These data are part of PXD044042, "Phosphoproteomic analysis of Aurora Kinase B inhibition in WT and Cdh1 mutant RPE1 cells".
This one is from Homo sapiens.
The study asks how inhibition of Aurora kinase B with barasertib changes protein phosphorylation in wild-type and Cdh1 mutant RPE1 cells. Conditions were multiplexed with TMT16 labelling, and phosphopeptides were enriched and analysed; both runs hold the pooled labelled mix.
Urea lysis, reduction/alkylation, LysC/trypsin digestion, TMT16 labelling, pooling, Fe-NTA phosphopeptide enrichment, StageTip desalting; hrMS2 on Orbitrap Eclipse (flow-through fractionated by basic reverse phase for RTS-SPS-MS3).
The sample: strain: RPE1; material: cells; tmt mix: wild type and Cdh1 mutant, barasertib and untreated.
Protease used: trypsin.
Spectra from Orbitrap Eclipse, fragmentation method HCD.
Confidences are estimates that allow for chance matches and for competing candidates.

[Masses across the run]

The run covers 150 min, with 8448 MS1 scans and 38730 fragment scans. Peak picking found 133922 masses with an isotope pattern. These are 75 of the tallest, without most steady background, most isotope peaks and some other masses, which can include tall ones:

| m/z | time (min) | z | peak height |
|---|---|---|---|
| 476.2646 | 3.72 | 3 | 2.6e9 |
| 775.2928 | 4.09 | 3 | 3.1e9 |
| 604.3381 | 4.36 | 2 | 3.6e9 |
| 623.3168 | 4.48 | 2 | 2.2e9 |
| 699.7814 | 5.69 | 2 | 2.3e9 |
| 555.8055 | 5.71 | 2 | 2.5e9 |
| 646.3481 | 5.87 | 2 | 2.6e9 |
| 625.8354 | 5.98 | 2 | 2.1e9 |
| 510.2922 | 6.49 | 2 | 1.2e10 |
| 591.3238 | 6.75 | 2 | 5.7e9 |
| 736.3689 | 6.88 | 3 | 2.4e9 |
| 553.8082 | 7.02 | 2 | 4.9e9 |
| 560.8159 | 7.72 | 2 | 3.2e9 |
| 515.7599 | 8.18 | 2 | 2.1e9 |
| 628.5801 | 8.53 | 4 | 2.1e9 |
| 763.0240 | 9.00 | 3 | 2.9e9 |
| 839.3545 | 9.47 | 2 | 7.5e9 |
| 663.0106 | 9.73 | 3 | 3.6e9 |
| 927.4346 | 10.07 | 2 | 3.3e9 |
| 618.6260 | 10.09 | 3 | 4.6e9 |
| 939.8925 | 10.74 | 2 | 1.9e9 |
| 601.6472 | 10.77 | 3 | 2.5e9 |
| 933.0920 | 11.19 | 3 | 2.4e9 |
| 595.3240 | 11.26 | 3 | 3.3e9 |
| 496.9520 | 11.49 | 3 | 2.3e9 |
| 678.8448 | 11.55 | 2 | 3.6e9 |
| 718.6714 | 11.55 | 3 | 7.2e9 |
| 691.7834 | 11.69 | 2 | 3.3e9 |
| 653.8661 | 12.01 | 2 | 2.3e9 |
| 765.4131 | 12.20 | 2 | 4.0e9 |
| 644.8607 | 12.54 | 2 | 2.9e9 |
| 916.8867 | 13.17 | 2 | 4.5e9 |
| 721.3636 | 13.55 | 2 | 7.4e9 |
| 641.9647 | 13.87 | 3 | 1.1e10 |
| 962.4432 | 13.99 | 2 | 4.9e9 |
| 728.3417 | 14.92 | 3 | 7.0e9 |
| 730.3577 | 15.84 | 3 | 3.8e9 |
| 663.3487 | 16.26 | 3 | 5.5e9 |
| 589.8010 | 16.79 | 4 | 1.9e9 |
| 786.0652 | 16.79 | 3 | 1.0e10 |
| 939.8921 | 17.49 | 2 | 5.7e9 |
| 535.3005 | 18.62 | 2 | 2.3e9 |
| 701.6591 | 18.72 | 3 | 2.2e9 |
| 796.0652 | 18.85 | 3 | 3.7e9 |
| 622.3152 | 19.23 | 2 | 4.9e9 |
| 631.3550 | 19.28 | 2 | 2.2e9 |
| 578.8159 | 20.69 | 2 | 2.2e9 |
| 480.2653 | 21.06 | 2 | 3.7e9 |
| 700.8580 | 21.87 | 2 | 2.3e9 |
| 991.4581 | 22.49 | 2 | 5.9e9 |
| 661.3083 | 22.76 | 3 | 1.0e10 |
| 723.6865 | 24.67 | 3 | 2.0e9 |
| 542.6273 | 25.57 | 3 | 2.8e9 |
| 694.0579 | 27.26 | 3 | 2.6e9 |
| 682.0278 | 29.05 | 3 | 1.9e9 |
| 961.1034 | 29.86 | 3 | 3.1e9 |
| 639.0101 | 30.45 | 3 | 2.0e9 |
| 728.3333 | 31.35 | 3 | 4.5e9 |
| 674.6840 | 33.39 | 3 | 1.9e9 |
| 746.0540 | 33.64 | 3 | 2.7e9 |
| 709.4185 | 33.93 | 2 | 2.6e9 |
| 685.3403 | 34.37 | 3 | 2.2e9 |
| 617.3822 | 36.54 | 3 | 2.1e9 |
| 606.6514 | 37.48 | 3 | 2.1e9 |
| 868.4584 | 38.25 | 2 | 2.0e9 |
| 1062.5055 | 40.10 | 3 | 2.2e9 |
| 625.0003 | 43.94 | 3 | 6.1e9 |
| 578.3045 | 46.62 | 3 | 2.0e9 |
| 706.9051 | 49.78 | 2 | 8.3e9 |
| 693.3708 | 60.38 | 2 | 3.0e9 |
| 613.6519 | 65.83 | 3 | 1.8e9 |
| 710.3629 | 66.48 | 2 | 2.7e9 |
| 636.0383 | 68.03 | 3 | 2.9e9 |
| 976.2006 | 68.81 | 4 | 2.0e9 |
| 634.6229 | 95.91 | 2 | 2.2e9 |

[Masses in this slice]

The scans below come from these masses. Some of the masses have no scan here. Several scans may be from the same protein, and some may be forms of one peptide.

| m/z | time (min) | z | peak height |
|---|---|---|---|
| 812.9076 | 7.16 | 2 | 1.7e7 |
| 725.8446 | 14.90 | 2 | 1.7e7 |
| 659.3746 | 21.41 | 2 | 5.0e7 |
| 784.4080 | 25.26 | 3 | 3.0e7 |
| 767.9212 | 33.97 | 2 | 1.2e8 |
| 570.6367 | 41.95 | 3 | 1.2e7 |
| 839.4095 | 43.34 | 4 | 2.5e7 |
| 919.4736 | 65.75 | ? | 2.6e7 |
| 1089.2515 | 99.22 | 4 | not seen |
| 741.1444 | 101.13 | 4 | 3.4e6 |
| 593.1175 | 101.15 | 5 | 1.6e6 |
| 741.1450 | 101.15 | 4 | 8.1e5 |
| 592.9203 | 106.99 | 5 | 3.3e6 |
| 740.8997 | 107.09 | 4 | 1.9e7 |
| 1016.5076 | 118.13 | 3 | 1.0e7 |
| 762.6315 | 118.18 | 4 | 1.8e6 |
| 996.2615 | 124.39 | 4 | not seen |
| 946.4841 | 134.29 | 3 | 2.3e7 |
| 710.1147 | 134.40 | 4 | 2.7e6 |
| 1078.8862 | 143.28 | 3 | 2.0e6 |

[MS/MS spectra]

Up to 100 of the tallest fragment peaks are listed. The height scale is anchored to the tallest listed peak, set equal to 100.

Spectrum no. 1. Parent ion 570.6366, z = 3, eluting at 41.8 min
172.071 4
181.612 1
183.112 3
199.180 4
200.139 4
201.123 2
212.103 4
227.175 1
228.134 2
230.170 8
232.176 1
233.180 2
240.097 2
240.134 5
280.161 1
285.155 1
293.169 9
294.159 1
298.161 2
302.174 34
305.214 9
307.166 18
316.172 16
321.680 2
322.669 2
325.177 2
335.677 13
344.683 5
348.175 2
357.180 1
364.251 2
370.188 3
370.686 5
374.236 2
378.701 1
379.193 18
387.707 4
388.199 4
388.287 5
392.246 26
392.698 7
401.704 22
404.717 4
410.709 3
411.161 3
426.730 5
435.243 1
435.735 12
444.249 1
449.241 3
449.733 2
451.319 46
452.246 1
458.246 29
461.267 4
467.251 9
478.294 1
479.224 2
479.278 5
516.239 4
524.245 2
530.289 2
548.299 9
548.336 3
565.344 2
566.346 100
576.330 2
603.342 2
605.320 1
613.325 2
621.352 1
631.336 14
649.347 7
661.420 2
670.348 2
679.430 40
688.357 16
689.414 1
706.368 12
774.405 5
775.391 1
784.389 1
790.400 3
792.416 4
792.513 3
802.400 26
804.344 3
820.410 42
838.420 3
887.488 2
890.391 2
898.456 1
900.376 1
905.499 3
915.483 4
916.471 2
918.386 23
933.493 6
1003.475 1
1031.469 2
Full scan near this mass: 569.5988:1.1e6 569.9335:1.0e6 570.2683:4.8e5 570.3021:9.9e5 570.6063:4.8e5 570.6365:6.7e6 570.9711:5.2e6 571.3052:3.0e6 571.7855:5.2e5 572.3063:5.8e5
Leading candidate: [TMTpro]-SSS[Phospho]TGNLLDK[TMTpro]
Posterior probability: 80%
Close rivals: [TMTpro]-SSST[Phospho]GNLLDK[TMTpro] 15%
Same sequence; the site is what is uncertain.
Marked peaks (top candidate): 566.346 is y2, 451.319 is y1, 820.410 is b6-H3PO4, 679.430 is y3, 392.246 is b1, 918.386 is b6, 706.368 is b5-H3PO4, 548.299 is b3-H3PO4, 305.214 is tag ion, 649.347 is b4-H3PO4, 933.493 is b7-H3PO4, 479.278 is b2, 461.267 is b2-H2O, 199.180 is int LL-CO, 172.071 is int GN, 200.139 is int NL-CO, 804.344 is b5, 548.336 is y2-H2O, 792.513 is y4, 890.391 is a6, 1031.469 is b7, 364.251 is a1, 228.134 is int NL, 661.420 is y3-H2O, 285.155 is int GNL, 1003.475 is a7, 227.175 is int LL, 900.376 is b6-H2O

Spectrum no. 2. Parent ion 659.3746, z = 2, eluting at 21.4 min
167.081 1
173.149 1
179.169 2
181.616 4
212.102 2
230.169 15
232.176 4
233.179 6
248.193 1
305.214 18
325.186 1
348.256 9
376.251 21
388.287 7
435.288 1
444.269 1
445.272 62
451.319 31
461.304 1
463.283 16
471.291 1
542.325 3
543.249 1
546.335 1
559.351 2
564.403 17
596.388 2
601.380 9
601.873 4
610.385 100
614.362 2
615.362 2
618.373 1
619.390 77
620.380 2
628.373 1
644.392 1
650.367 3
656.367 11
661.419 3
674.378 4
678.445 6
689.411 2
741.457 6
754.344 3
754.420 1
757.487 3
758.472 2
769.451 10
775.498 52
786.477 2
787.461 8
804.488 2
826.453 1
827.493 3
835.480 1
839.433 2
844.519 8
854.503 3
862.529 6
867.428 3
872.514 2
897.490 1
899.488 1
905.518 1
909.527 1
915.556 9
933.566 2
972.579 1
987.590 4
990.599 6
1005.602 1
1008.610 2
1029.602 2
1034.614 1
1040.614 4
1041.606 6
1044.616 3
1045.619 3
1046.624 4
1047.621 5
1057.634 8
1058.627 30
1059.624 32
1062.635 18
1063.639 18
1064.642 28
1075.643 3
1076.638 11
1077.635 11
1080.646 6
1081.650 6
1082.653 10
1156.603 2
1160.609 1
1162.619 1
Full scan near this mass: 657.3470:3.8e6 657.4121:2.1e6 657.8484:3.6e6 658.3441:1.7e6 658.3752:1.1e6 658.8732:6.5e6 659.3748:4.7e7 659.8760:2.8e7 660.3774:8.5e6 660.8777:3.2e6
Leading candidate: unknown

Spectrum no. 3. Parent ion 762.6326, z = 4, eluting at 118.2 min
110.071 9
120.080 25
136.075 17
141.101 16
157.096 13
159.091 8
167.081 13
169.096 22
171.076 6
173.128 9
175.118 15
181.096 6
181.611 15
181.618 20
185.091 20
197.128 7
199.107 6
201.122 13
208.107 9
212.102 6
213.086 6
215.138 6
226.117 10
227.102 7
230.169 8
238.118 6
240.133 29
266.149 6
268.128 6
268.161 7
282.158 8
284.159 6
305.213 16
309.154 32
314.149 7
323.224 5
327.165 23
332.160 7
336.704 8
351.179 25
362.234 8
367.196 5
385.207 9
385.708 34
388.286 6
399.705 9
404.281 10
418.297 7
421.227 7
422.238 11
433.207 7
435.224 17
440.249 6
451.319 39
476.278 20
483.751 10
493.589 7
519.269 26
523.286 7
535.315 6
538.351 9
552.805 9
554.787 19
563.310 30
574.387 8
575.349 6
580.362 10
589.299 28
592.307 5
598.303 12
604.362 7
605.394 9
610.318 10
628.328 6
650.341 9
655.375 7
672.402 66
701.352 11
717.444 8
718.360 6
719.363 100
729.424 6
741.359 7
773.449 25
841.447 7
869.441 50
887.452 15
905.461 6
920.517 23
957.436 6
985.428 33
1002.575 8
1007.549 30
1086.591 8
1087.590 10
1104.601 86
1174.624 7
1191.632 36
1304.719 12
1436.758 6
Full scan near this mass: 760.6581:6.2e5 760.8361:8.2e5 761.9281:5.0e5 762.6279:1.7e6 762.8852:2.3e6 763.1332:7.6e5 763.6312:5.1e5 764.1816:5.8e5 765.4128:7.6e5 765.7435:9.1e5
Leading candidate: [TMTpro]-GNSSS[Phospho]PAPAASITSMLSPSFTPTSVIR
Posterior probability: 95%
Marked peaks: 719.363 is b5-H3PO4, 1104.601 is y10, 672.402 is y6, 1191.632 is y11, 985.428 is b7, 1007.549 is y9, 563.310 is b3, 240.133 is int APA, 120.080 is Imm-F, 773.449 is y7, 920.517 is y8, 327.165 is int PAAS, 476.278 is b2, 305.213 is tag ion, 887.452 is b7-H3PO4, 175.118 is y1, 1304.719 is y12, 1087.590 is y10-H2O 13C, 385.207 is int LSPS, 650.341 is b4, 552.805 is y10^2+, 1086.591 is y10-H2O, 336.704 is y6^2+, 362.234 is b1, 655.375 is y6-NH3, 433.207 is int ITSM, 332.160 is int SML, 575.349 is y5, 957.436 is a7, 440.249 is int PAASI, 266.149 is int PAP, 535.315 is a3

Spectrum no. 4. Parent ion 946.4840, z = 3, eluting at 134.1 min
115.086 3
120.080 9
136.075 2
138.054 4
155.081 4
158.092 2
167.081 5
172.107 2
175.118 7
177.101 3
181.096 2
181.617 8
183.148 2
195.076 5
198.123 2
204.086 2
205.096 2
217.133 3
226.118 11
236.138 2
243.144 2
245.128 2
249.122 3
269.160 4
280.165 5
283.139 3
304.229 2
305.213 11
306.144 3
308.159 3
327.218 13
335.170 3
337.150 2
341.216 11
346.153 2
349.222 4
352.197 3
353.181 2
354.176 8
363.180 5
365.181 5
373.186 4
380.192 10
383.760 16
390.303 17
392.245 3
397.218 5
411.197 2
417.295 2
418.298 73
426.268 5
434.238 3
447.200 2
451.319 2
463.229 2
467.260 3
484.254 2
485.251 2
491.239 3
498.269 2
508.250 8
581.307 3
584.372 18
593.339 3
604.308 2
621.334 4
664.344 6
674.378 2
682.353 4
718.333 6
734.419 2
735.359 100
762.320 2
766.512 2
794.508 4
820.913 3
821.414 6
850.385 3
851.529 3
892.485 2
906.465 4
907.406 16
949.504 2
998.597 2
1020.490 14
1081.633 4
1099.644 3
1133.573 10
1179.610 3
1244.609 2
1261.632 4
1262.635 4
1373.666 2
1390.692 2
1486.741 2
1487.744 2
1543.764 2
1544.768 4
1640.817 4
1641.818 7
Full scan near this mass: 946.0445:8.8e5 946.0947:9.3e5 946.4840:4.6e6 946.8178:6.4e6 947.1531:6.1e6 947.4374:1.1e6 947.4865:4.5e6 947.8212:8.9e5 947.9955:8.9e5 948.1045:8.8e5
Leading candidate: [TMTpro]-IPS[Phospho]PIGFTPGPQQLLGDPFQGMR
Posterior probability: 99%
Marked peaks: 735.359 is y6, 418.298 is b1, 584.372 is b3-H3PO4, 390.303 is a1, 907.406 is y8, 1020.490 is y9, 305.213 is tag ion, 226.118 is int PQ, 380.192 is int PGPQ, 1133.573 is y10, 120.080 is Imm-F, 354.176 is int PQQ, 508.250 is int PGPQQ, 175.118 is y1, 1641.818 is y15 13C, 718.333 is y6-NH3, 821.414 is y15^2+ 13C, 664.344 is b3-H2O, 363.180 is y3, 1262.635 is y11 13C, 1261.632 is y11, 373.186 is int PFQ, 621.334 is int PGPQQL, 794.508 is b5-H3PO4, 1640.817 is y15, 682.353 is b3, 155.081 is int PG, 1544.768 is y14 13C, 820.913 is y15^2+, 1099.644 is b8-H3PO4, 306.144 is int GFT, 177.101 is int GF-CO, 1179.610 is b8-H2O, 283.139 is int GPQ, 850.385 is y7, 491.239 is y4, 851.529 is b6-H3PO4, 467.260 is int PQQL, 249.122 is int FT, 217.133 is int PF-CO, 1244.609 is y11-NH3, 245.128 is int PF, 1487.744 is y13 13C, 892.485 is b5, 1543.764 is y14, 158.092 is y1-NH3, 198.123 is int PQ-CO, 411.197 is int GPQQ, 949.504 is b6, 1486.741 is y13, 998.597 is b7-H3PO4, 353.181 is int TPGP, 205.096 is int GF, 346.153 is y3-NH3

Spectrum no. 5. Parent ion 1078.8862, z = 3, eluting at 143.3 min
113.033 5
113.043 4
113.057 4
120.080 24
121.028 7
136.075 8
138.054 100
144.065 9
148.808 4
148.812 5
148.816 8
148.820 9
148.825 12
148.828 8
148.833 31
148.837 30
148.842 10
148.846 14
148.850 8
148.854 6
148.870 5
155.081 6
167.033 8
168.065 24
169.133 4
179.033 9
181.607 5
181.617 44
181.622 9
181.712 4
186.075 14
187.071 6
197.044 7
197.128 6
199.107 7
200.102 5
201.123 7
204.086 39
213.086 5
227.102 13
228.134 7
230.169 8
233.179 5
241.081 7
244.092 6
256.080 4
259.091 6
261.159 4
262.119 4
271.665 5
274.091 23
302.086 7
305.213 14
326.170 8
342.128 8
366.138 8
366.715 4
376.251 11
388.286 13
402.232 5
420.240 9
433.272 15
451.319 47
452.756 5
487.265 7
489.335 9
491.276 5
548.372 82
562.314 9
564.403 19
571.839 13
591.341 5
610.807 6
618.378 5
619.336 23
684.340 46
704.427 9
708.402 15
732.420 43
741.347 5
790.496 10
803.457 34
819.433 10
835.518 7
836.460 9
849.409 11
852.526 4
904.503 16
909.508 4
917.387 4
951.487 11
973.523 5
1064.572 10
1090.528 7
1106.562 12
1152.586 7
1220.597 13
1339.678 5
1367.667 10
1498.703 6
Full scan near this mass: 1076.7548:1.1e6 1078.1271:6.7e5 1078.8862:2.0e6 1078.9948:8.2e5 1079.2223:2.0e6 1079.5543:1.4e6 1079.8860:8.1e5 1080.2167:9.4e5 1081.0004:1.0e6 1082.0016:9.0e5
Leading candidate: [TMTpro]-QEGIATSDNFMQAFLNVLDQC[Carbamidomethyl]PK[TMTpro]
Posterior probability: 99%
Marked peaks: 548.372 is y2, 451.319 is y1, 732.420 is b4, 803.457 is b5, 120.080 is Imm-F, 619.336 is b3, 904.503 is b6, 708.402 is y3, 433.272 is b1, 305.213 is tag ion, 1220.597 is b9, 1106.562 is b8, 951.487 is y5, 819.433 is y4-NH3, 1064.572 is y6, 1367.667 is b10, 704.427 is a4, 562.314 is b2, 836.460 is y4, 1498.703 is b11, 1339.678 is a10, 973.523 is b7-H2O, 591.341 is a3

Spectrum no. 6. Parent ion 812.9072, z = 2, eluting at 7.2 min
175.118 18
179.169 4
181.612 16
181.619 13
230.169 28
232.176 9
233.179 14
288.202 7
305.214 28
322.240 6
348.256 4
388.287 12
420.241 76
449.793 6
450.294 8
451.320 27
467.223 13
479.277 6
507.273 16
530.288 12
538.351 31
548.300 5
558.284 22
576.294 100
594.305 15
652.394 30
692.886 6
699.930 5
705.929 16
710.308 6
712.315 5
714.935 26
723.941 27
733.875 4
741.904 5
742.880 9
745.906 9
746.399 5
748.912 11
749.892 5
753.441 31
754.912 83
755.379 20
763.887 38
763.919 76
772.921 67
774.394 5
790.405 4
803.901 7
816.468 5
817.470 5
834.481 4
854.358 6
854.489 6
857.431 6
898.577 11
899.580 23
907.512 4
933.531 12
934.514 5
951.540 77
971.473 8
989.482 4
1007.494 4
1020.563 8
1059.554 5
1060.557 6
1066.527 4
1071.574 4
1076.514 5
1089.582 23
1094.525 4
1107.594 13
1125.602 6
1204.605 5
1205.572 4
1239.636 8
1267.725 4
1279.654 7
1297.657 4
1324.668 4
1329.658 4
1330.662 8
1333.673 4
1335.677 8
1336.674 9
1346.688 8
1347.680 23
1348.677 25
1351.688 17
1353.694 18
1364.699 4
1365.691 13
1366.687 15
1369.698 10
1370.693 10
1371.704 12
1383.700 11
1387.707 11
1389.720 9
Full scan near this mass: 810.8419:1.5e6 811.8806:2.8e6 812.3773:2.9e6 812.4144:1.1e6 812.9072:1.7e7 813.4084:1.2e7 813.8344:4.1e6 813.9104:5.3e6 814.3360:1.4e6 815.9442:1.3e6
Leading candidate: [TMTpro]-DSS[Phospho]PTTNSK[TMTpro]
Posterior probability: 99%
Marked peaks: 576.294 is b3-H3PO4, 951.540 is y6, 420.241 is b1, 763.919 is prec-H3PO4^2+, 538.351 is y2, 753.441 is y4, 652.394 is y3, 305.214 is tag ion, 451.320 is y1, 507.273 is b2, 1107.594 is y8-H3PO4, 933.531 is y6-H2O, 1020.563 is y7-H3PO4, 803.901 is prec-H2O^2+, 479.277 is a2, 854.358 is b5-H2O, 854.489 is y5, 774.394 is b5-H3PO4, 934.514 is y6-NH3, 1076.514 is b8-H3PO4, 989.482 is b7-H3PO4, 1205.572 is y8

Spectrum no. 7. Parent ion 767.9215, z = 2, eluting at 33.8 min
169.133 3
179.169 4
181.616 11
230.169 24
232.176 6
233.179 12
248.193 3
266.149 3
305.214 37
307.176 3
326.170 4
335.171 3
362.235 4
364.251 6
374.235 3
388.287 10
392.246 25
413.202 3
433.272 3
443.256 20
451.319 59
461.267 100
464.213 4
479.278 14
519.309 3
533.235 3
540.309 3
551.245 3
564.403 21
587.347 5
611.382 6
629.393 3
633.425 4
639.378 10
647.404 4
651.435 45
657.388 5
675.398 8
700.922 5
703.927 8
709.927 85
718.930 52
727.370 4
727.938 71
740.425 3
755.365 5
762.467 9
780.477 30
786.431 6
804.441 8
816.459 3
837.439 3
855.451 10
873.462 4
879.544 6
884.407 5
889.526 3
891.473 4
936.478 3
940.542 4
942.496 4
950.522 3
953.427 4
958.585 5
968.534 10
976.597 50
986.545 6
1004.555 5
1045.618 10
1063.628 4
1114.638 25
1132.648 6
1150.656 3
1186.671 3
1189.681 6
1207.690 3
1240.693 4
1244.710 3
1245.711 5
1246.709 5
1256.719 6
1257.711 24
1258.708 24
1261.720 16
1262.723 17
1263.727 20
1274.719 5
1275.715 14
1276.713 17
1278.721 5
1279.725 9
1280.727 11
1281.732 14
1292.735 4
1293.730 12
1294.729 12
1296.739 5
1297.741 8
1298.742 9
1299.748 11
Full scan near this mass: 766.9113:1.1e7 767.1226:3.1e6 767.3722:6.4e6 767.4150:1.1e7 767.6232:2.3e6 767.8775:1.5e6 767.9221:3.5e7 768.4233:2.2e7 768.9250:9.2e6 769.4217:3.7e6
Leading candidate: [TMTpro]-SS[Phospho]PVESLK[TMTpro]
Posterior probability: 98%
Marked peaks: 461.267 is b2-H3PO4, 451.319 is y1, 718.930 is prec-H3PO4^2+, 976.597 is y6, 651.435 is y3, 305.214 is tag ion, 780.477 is y4, 392.246 is b1, 564.403 is y2, 1045.618 is y7-H3PO4, 762.467 is y4-H2O, 986.545 is b7-H3PO4, 364.251 is a1, 879.544 is y5, 786.431 is b5-H3PO4, 884.407 is b5, 657.388 is b4-H3PO4, 755.365 is b4, 958.585 is y6-H2O, 727.370 is a4, 873.462 is b6-H3PO4, 953.427 is b6-H2O, 326.170 is int PVE, 633.425 is y3-H2O, 413.202 is int PVES

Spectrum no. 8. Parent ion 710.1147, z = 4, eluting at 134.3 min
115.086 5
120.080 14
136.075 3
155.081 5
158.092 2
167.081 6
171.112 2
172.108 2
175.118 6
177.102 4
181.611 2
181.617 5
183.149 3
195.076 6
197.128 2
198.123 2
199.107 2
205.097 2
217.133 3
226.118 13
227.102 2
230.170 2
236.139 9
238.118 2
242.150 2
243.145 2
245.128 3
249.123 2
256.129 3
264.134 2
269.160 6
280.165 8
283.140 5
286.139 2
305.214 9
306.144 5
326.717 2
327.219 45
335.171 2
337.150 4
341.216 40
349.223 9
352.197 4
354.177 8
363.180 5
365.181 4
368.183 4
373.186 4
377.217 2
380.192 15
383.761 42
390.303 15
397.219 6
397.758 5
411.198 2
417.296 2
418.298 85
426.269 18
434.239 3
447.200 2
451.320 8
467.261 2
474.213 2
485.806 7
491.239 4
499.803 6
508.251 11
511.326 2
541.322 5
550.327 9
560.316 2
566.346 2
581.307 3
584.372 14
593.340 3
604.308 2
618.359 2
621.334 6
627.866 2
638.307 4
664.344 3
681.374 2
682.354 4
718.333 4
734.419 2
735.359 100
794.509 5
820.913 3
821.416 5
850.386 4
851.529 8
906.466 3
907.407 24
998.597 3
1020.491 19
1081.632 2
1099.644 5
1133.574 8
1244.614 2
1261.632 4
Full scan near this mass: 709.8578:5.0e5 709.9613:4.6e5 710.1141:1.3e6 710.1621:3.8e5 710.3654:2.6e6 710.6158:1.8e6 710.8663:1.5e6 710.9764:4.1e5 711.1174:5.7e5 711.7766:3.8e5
Same neutral mass as scan 4, in a different charge state and at about the same time. The peaks in common include that scan's y4, y6, y7, y8, y9, y10, y11 and y15^2+.
Leading candidate: [TMTpro]-IPS[Phospho]PIGFTPGPQQLLGDPFQGMR
Posterior probability: 99%
Marked peaks: 735.359 is y6, 418.298 is b1, 907.407 is y8, 1020.491 is y9, 390.303 is a1, 380.192 is int PGPQ, 120.080 is Imm-F, 584.372 is b3-H3PO4, 226.118 is int PQ, 508.251 is int PGPQQ, 305.214 is tag ion, 1133.574 is y10, 354.177 is int PQQ, 851.529 is b6-H3PO4, 175.118 is y1, 621.334 is int PGPQQL, 794.509 is b5-H3PO4, 155.081 is int PG, 363.180 is y3, 306.144 is int GFT, 1099.644 is b8-H3PO4, 821.416 is y15^2+ 13C, 283.140 is int GPQ, 1261.632 is y11, 373.186 is int PFQ, 718.333 is y6-NH3, 850.386 is y7, 682.354 is b3, 638.307 is y5, 368.183 is y6^2+, 177.102 is int GF-CO, 491.239 is y4, 217.133 is int PF-CO, 256.129 is int TPG, 998.597 is b7-H3PO4, 245.128 is int PF, 664.344 is b3-H2O, 820.913 is y15^2+, 199.107 is int TP, 474.213 is y4-NH3, 205.097 is int GF, 411.198 is int GPQQ, 249.123 is int FT, 467.261 is int PQQL, 198.123 is int PQ-CO, 1244.614 is y11-NH3, 286.139 is int LGD, 242.150 is int QL, 171.112 is int IG, 158.092 is y1-NH3, 238.118 is int TPG-H2O

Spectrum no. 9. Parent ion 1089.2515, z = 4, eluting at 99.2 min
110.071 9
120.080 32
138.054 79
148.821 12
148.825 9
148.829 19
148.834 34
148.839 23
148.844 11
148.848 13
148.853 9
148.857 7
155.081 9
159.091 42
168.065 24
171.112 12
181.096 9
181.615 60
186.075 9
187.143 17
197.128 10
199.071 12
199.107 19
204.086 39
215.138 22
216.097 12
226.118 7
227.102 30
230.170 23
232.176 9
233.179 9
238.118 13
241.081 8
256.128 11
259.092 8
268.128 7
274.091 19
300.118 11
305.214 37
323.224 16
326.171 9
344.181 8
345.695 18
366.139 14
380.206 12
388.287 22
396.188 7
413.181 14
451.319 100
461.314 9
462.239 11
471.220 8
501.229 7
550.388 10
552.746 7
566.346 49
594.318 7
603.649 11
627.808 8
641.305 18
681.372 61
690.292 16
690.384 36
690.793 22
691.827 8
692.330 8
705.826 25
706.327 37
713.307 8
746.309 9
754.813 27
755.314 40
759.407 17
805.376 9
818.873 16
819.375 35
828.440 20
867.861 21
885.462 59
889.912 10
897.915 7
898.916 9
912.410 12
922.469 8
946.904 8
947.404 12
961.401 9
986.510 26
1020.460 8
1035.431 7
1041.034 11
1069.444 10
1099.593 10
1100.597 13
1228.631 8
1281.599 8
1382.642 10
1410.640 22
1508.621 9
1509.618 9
Leading candidate: [TMTpro]-RNDS[Phospho]YTEEEPEWFSAGPTSQSETIELTGFDDK[TMTpro]
Posterior probability: 85%
Marked peaks: 451.319 is y1, 681.372 is y3, 885.462 is y5, 566.346 is y2, 159.091 is Imm-W, 755.314 is b9^2+ 13C, 706.327 is b9-H3PO4^2+ 13C, 305.214 is tag ion, 690.384 is b3, 120.080 is Imm-F, 754.813 is b9^2+, 986.510 is y6, 705.826 is b9-H3PO4^2+, 1410.640 is b9-H3PO4, 690.793 is b8^2+ 13C, 867.861 is b11^2+, 828.440 is y4, 641.305 is b8-H3PO4^2+, 345.695 is b3^2+, 759.407 is b4-H3PO4, 690.292 is b8^2+, 818.873 is b11-H3PO4^2+, 413.181 is int PEW, 238.118 is int GPT-H2O, 1100.597 is y7 13C, 216.097 is int SAG, 380.206 is b4-H3PO4^2+, 256.128 is int GPT, 1099.593 is y7, 1069.444 is b14-NH3^2+, 326.171 is int ETI-H2O, 461.314 is b1, 1509.618 is b9 13C, 1508.621 is b9, 1281.599 is b8-H3PO4, 344.181 is int ETI, 1228.631 is y8, 922.469 is b5-H3PO4, 226.118 is int AGP, 501.229 is int PTSQS

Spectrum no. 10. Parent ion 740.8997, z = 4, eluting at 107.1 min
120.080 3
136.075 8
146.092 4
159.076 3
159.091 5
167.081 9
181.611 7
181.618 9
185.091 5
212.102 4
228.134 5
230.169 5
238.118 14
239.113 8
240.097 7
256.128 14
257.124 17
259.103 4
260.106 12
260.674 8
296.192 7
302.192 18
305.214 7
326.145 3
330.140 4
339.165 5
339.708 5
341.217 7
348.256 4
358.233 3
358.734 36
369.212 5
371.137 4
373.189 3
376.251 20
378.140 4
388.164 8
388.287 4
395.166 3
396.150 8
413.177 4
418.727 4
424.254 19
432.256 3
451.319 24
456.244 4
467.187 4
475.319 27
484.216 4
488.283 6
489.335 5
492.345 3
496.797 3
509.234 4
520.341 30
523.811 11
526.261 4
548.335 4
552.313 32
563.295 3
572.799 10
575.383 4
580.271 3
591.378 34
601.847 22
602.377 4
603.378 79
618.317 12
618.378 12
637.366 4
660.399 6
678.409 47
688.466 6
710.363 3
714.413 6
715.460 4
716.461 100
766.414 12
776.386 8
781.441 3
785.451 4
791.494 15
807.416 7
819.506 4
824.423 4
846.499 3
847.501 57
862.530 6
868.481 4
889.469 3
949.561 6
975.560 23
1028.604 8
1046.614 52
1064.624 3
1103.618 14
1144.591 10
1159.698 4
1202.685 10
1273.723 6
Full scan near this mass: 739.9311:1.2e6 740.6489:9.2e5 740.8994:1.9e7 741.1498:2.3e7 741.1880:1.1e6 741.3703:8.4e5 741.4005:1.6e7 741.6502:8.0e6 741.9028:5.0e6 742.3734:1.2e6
Leading candidate: [TMTpro]-AVQLMQQVASNGATLPSALSAS[Phospho]K[TMTpro]
Posterior probability: 99%
Marked peaks: 716.461 is b4, 603.378 is b3, 847.501 is b5, 1046.614 is y8-H3PO4, 678.409 is y4-H3PO4, 591.378 is y3-H3PO4, 520.341 is y2-H3PO4, 475.319 is b2, 451.319 is y1, 975.560 is b6, 376.251 is b1, 257.124 is int QQ, 791.494 is y5-H3PO4, 256.128 is int PSA, 238.118 is int PSA-H2O, 1103.618 is b7, 618.317 is y2, 260.106 is int MQ, 523.811 is y8-H3PO4^2+, 572.799 is y8^2+, 1202.685 is b8, 1144.591 is y8, 167.081 is int PS-H2O, 260.674 is y2-H3PO4^2+, 776.386 is y4, 388.164 is int MQQ, 305.214 is tag ion, 341.217 is int VQL, 296.192 is y3-H3PO4^2+, 862.530 is y6-H3PO4, 1273.723 is b9, 949.561 is y7-H3PO4, 688.466 is a4, 339.708 is y4-H3PO4^2+, 369.212 is int LPSA, 228.134 is int VQ, 185.091 is int PS, 348.256 is a1, 456.244 is int PSALS, 259.103 is int SNG, 819.506 is a5, 575.383 is a3, 1159.698 is y9-H3PO4, 330.140 is int ASNG, 159.076 is int AS, 373.189 is int QLM, 889.469 is y5

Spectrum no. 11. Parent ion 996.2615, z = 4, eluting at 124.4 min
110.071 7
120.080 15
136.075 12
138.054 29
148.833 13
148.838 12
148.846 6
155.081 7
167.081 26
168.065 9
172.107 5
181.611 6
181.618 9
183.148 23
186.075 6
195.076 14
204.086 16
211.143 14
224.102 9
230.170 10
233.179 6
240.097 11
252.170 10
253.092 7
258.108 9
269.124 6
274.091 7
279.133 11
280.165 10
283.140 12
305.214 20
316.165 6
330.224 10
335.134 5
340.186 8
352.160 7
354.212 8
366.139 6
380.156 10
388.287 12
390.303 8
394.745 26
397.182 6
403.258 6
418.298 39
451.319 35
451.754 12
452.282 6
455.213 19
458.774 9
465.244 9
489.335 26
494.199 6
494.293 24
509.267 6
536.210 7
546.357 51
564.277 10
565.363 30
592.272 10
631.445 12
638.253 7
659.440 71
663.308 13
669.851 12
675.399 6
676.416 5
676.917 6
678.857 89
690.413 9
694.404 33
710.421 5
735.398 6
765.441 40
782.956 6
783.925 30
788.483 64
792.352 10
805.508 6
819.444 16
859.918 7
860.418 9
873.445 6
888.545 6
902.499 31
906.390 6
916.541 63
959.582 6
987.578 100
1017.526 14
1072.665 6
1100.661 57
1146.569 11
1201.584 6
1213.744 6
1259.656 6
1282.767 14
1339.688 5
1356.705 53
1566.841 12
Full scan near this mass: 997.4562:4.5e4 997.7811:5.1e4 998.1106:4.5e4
Leading candidate: [TMTpro]-LAGLEQAILS[Phospho]PGQNSGNYFAPIPLEDHAENK[TMTpro]
Posterior probability: 95%
Marked peaks: 987.578 is b7, 678.857 is y9^2+, 659.440 is b4, 788.483 is b5, 916.541 is b6, 1100.661 is b8, 1356.705 is y9, 546.357 is b3, 765.441 is y4, 418.298 is b1, 451.319 is y1, 694.404 is y3, 902.499 is y5, 783.925 is y11^2+, 565.363 is y2, 489.335 is b2, 183.148 is int PI-CO, 305.214 is tag ion, 455.213 is int PLED, 819.444 is y12^2+, 120.080 is Imm-F, 1282.767 is b10-H3PO4, 1017.526 is y6, 211.143 is int PI, 663.308 is int PLEDHA, 1566.841 is y11, 669.851 is y9-H2O^2+, 631.445 is a4, 451.754 is y5^2+, 136.075 is Imm-Y, 283.140 is int PGQ, 240.097 is int EQ-H2O, 1146.569 is y7, 592.272 is int PLEDH, 258.108 is int EQ, 340.186 is int PLE, 390.303 is a1, 110.071 is Imm-H, 155.081 is int PG, 253.092 is int DH, 859.918 is y28^4+, 509.267 is y6^2+, 1259.656 is y8, 1072.665 is a8, 735.398 is y10^2+, 1213.744 is b9, 959.582 is a7, 888.545 is a6, 316.165 is int FAP, 397.182 is int PGQN, 335.134 is int GNY, 1339.688 is y9-NH3

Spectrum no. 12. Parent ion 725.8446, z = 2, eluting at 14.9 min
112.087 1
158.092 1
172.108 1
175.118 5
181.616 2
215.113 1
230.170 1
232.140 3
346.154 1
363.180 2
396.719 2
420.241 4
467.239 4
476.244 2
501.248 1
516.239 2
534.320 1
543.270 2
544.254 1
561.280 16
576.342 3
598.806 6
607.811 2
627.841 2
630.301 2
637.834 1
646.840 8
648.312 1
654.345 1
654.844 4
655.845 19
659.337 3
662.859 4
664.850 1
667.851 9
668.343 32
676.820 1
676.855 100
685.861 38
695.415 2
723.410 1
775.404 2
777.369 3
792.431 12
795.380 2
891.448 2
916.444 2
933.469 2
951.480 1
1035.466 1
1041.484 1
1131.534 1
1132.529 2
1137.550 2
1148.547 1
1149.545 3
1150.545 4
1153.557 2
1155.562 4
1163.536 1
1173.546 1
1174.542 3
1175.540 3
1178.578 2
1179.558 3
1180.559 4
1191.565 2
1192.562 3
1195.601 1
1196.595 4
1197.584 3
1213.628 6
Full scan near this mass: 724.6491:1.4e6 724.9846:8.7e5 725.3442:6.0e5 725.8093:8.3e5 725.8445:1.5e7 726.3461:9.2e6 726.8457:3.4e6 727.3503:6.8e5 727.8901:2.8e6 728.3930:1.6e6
Leading candidate: [TMTpro]-DRFS[Phospho]PTMGR
Posterior probability: 99%
Marked peaks: 676.855 is prec-H3PO4^2+, 561.280 is y5, 792.431 is b4-H3PO4, 175.118 is y1, 420.241 is b1, 467.239 is y8-H3PO4^2+, 777.369 is y7-H3PO4, 232.140 is y2, 576.342 is b2, 695.415 is a3, 363.180 is y3, 630.301 is y6-H3PO4, 543.270 is y5-H2O, 933.469 is y8-H3PO4, 396.719 is b4-H3PO4^2+, 544.254 is y5-NH3, 158.092 is y1-NH3, 112.087 is Imm-R-NH3, 346.154 is y3-NH3, 723.410 is b3, 215.113 is y2-NH3

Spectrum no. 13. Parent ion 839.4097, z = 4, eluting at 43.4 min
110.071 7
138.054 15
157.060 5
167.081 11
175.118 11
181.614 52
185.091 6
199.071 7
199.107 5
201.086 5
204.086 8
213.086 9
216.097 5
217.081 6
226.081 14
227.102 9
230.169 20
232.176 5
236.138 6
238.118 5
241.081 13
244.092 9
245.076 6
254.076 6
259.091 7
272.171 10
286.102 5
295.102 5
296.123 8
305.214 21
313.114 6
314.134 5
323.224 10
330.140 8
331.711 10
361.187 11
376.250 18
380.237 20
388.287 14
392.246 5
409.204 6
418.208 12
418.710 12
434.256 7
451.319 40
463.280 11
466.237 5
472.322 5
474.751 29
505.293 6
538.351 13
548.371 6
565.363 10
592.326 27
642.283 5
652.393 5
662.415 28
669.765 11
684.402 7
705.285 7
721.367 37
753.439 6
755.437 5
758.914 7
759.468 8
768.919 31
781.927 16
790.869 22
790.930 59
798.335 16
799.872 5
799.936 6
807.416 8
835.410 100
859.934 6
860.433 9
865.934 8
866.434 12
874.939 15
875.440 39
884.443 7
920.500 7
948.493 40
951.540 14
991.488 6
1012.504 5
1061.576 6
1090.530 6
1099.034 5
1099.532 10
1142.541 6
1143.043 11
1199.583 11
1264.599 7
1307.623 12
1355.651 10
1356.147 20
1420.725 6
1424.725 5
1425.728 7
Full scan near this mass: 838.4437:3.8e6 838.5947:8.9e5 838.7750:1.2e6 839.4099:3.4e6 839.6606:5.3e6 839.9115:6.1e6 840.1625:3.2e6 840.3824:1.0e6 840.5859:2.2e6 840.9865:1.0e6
Against scan 6, the neutral mass is about 1729.81 Da heavier. Shared peaks include that scan's y1, y2, y3, y4 and y6.
Leading candidate: [TMTpro]-ASEENLLSSSSVPSADRDSS[Phospho]PTTNSK[TMTpro]
Posterior probability: 55%
Close rivals: [TMTpro]-ASEENLLSSSSVPS[Phospho]ADRDSSPTTNSK[TMTpro] 20%; [TMTpro]-ASEENLLSSSSVPSADRDS[Phospho]SPTTNSK[TMTpro] 15%
Same sequence; the site is what is uncertain.
Marked peaks (top candidate): 835.410 is b5, 451.319 is y1, 948.493 is b6, 721.367 is b4, 592.326 is b3, 305.214 is tag ion, 376.250 is b1, 874.939 is y14-H3PO4^2+, 951.540 is y6, 538.351 is y2, 463.280 is b2, 807.416 is a5, 920.500 is a6, 1061.576 is b7, 753.439 is y4, 652.393 is y3, 642.283 is int PSADRD

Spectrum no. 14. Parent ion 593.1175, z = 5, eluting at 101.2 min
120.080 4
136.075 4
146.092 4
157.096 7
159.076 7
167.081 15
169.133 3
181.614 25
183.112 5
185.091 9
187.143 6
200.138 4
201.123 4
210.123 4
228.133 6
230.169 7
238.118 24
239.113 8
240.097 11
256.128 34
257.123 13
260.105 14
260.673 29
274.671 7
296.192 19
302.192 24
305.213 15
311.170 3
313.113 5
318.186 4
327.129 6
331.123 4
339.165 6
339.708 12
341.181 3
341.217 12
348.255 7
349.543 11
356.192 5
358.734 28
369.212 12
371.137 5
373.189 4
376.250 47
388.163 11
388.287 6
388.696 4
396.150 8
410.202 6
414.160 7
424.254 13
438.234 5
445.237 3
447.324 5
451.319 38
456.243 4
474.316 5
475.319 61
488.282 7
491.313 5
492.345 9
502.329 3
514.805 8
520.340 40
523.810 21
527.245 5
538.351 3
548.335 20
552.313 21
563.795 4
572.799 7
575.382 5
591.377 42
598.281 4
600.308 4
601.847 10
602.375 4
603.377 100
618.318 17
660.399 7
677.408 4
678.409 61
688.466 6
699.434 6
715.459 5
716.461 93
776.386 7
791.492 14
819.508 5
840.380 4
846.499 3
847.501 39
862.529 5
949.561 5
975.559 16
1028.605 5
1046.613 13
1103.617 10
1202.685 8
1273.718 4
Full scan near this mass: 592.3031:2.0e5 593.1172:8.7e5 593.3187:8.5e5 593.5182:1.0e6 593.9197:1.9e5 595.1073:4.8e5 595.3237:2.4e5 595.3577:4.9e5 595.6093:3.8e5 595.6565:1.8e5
Leading candidate: [TMTpro]-AVQLMQQVASNGATLPSALSAS[Phospho]K[TMTpro] isolated at M+1
Posterior probability: 90%
Marked peaks: 603.377 is b3, 716.461 is b4, 678.409 is y4-H3PO4, 475.319 is b2, 376.250 is b1, 591.377 is y3-H3PO4, 520.340 is y2-H3PO4, 847.501 is b5, 451.319 is y1, 256.128 is int PSA, 260.673 is y2-H3PO4^2+, 238.118 is int PSA-H2O, 523.810 is y8-H3PO4^2+, 296.192 is y3-H3PO4^2+, 618.318 is y2, 975.559 is b6, 167.081 is int PS-H2O, 305.213 is tag ion, 260.105 is int MQ, 791.492 is y5-H3PO4, 1046.613 is y8-H3PO4, 257.123 is int QQ, 369.212 is int LPSA, 339.708 is y4-H3PO4^2+, 341.217 is int VQL, 388.163 is int MQQ, 1103.617 is b7, 185.091 is int PS, 1202.685 is b8, 572.799 is y8^2+, 157.096 is int PS-CO, 776.386 is y4, 348.255 is a1, 159.076 is int AS, 228.133 is int VQ, 699.434 is b4-NH3, 688.466 is a4, 575.382 is a3, 862.529 is y6-H3PO4, 447.324 is a2, 949.561 is y7-H3PO4, 356.192 is int QQV, 183.112 is int LS-H2O, 819.508 is a5, 563.795 is y8-H2O^2+, 1273.718 is b9, 200.138 is int VQ-CO, 388.696 is y4^2+, 373.189 is int QLM, 456.243 is int PSALS, 201.123 is int LS, 600.308 is y2-H2O, 445.237 is y5^2+

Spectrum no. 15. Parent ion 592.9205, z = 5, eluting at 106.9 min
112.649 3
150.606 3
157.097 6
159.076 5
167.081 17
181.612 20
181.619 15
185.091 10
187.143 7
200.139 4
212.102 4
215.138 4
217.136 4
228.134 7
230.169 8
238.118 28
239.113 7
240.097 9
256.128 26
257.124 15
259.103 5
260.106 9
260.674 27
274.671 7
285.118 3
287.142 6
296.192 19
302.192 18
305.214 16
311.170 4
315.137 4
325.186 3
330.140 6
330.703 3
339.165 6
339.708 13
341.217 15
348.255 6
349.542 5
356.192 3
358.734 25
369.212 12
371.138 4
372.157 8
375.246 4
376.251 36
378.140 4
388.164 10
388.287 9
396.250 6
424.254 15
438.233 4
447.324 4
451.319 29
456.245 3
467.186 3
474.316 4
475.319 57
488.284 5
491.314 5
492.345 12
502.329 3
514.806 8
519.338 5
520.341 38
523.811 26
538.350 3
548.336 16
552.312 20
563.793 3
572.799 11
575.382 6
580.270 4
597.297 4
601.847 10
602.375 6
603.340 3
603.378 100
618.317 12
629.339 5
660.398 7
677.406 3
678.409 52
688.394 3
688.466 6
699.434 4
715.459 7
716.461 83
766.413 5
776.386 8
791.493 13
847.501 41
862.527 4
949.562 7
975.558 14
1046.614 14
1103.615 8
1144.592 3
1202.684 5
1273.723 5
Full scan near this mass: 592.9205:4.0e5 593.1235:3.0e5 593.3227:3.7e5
The same neutral mass as scan 10, at another charge and at about the same time. Shared peaks include scan 10's b7, b8, b9, y1, y2, y4, y8 and y8^2+.
Leading candidate: [TMTpro]-AVQLMQQVASNGATLPSALSAS[Phospho]K[TMTpro]
Posterior probability: 99%
Marked peaks: 603.378 is b3, 716.461 is b4, 475.319 is b2, 678.409 is y4-H3PO4, 847.501 is b5, 520.341 is y2-H3PO4, 376.251 is b1, 451.319 is y1, 238.118 is int PSA-H2O, 260.674 is y2-H3PO4^2+, 523.811 is y8-H3PO4^2+, 256.128 is int PSA, 296.192 is y3-H3PO4^2+, 167.081 is int PS-H2O, 305.214 is tag ion, 257.124 is int QQ, 341.217 is int VQL, 975.558 is b6, 1046.614 is y8-H3PO4, 339.708 is y4-H3PO4^2+, 791.493 is y5-H3PO4, 618.317 is y2, 369.212 is int LPSA, 572.799 is y8^2+, 185.091 is int PS, 388.164 is int MQQ, 260.106 is int MQ, 1103.615 is b7, 776.386 is y4, 187.143 is int TL-CO, 228.134 is int VQ, 949.562 is y7-H3PO4, 396.250 is y5-H3PO4^2+, 330.140 is int ASNG, 348.255 is a1, 157.097 is int PS-CO, 575.382 is a3, 688.466 is a4, 259.103 is int SNG, 159.076 is int AS, 1202.684 is b8, 629.339 is y9^2+, 1273.723 is b9, 862.527 is y6-H3PO4, 447.324 is a2, 699.434 is b4-NH3, 200.139 is int VQ-CO, 215.138 is int TL, 356.192 is int QQV, 1144.592 is y8, 456.245 is int PSALS, 563.793 is y8-H2O^2+

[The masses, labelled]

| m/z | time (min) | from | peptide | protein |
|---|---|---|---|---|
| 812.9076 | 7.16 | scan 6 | [TMTpro]-DSS[Phospho]PTTNSK[TMTpro] | EIF4ENIF1 |
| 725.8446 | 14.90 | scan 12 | [TMTpro]-DRFS[Phospho]PTMGR | EIF4G2 |
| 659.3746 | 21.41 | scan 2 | not assigned | - |
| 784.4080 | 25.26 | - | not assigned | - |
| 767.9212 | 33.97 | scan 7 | [TMTpro]-SS[Phospho]PVESLK[TMTpro] | EIF4ENIF1 |
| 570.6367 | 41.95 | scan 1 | [TMTpro]-SSS[Phospho]TGNLLDK[TMTpro] (site uncertain) | BAIAP2 |
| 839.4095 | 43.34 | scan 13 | [TMTpro]-ASEENLLSSSSVPSADRDSS[Phospho]PTTNSK[TMTpro] (site uncertain) | EIF4ENIF1 |
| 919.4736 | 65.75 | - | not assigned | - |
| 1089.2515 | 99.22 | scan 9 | [TMTpro]-RNDS[Phospho]YTEEEPEWFSAGPTSQSETIELTGFDDK[TMTpro] | EIF4ENIF1 |
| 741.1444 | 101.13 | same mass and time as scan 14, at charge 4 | [TMTpro]-AVQLMQQVASNGATLPSALSAS[Phospho]K[TMTpro] isolated at M+1 | BAIAP2 |
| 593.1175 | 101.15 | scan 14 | [TMTpro]-AVQLMQQVASNGATLPSALSAS[Phospho]K[TMTpro] isolated at M+1 | BAIAP2 |
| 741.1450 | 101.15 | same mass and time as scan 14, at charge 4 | [TMTpro]-AVQLMQQVASNGATLPSALSAS[Phospho]K[TMTpro] isolated at M+1 | BAIAP2 |
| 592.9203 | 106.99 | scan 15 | [TMTpro]-AVQLMQQVASNGATLPSALSAS[Phospho]K[TMTpro] | BAIAP2 |
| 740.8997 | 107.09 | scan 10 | [TMTpro]-AVQLMQQVASNGATLPSALSAS[Phospho]K[TMTpro] | BAIAP2 |
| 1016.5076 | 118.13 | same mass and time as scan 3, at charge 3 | [TMTpro]-GNSSS[Phospho]PAPAASITSMLSPSFTPTSVIR | EIF4ENIF1 |
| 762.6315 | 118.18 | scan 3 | [TMTpro]-GNSSS[Phospho]PAPAASITSMLSPSFTPTSVIR | EIF4ENIF1 |
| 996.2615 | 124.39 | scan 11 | [TMTpro]-LAGLEQAILS[Phospho]PGQNSGNYFAPIPLEDHAENK[TMTpro] | EIF4ENIF1 |
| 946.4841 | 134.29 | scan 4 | [TMTpro]-IPS[Phospho]PIGFTPGPQQLLGDPFQGMR | EIF4ENIF1 |
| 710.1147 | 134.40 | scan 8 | [TMTpro]-IPS[Phospho]PIGFTPGPQQLLGDPFQGMR | EIF4ENIF1 |
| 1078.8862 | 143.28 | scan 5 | [TMTpro]-QEGIATSDNFMQAFLNVLDQC[Carbamidomethyl]PK[TMTpro] | EIF4G2 |

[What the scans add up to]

- Scans 1, 10, 14 and 15: 2 peptides of BAR/IMD domain-containing adapter protein 2 (BAIAP2, Q9UQB8). These scans cover residues 240-262 and 452-461 of its 552 residues.
- Scans 3, 4, 6, 7, 8, 9, 11 and 13: 7 peptides of Eukaryotic translation initiation factor 4E transporter (EIF4ENIF1, Q9NRA8). These scans cover residues 77-84, 210-241, 365-395, 585-607, 677-703 and 733-758 of its 985 residues.
- Scans 5 and 12: 2 peptides of Eukaryotic translation initiation factor 4 gamma 2 (EIF4G2, P78344). These scans cover residues 392-400 and 609-631 of its 907 residues.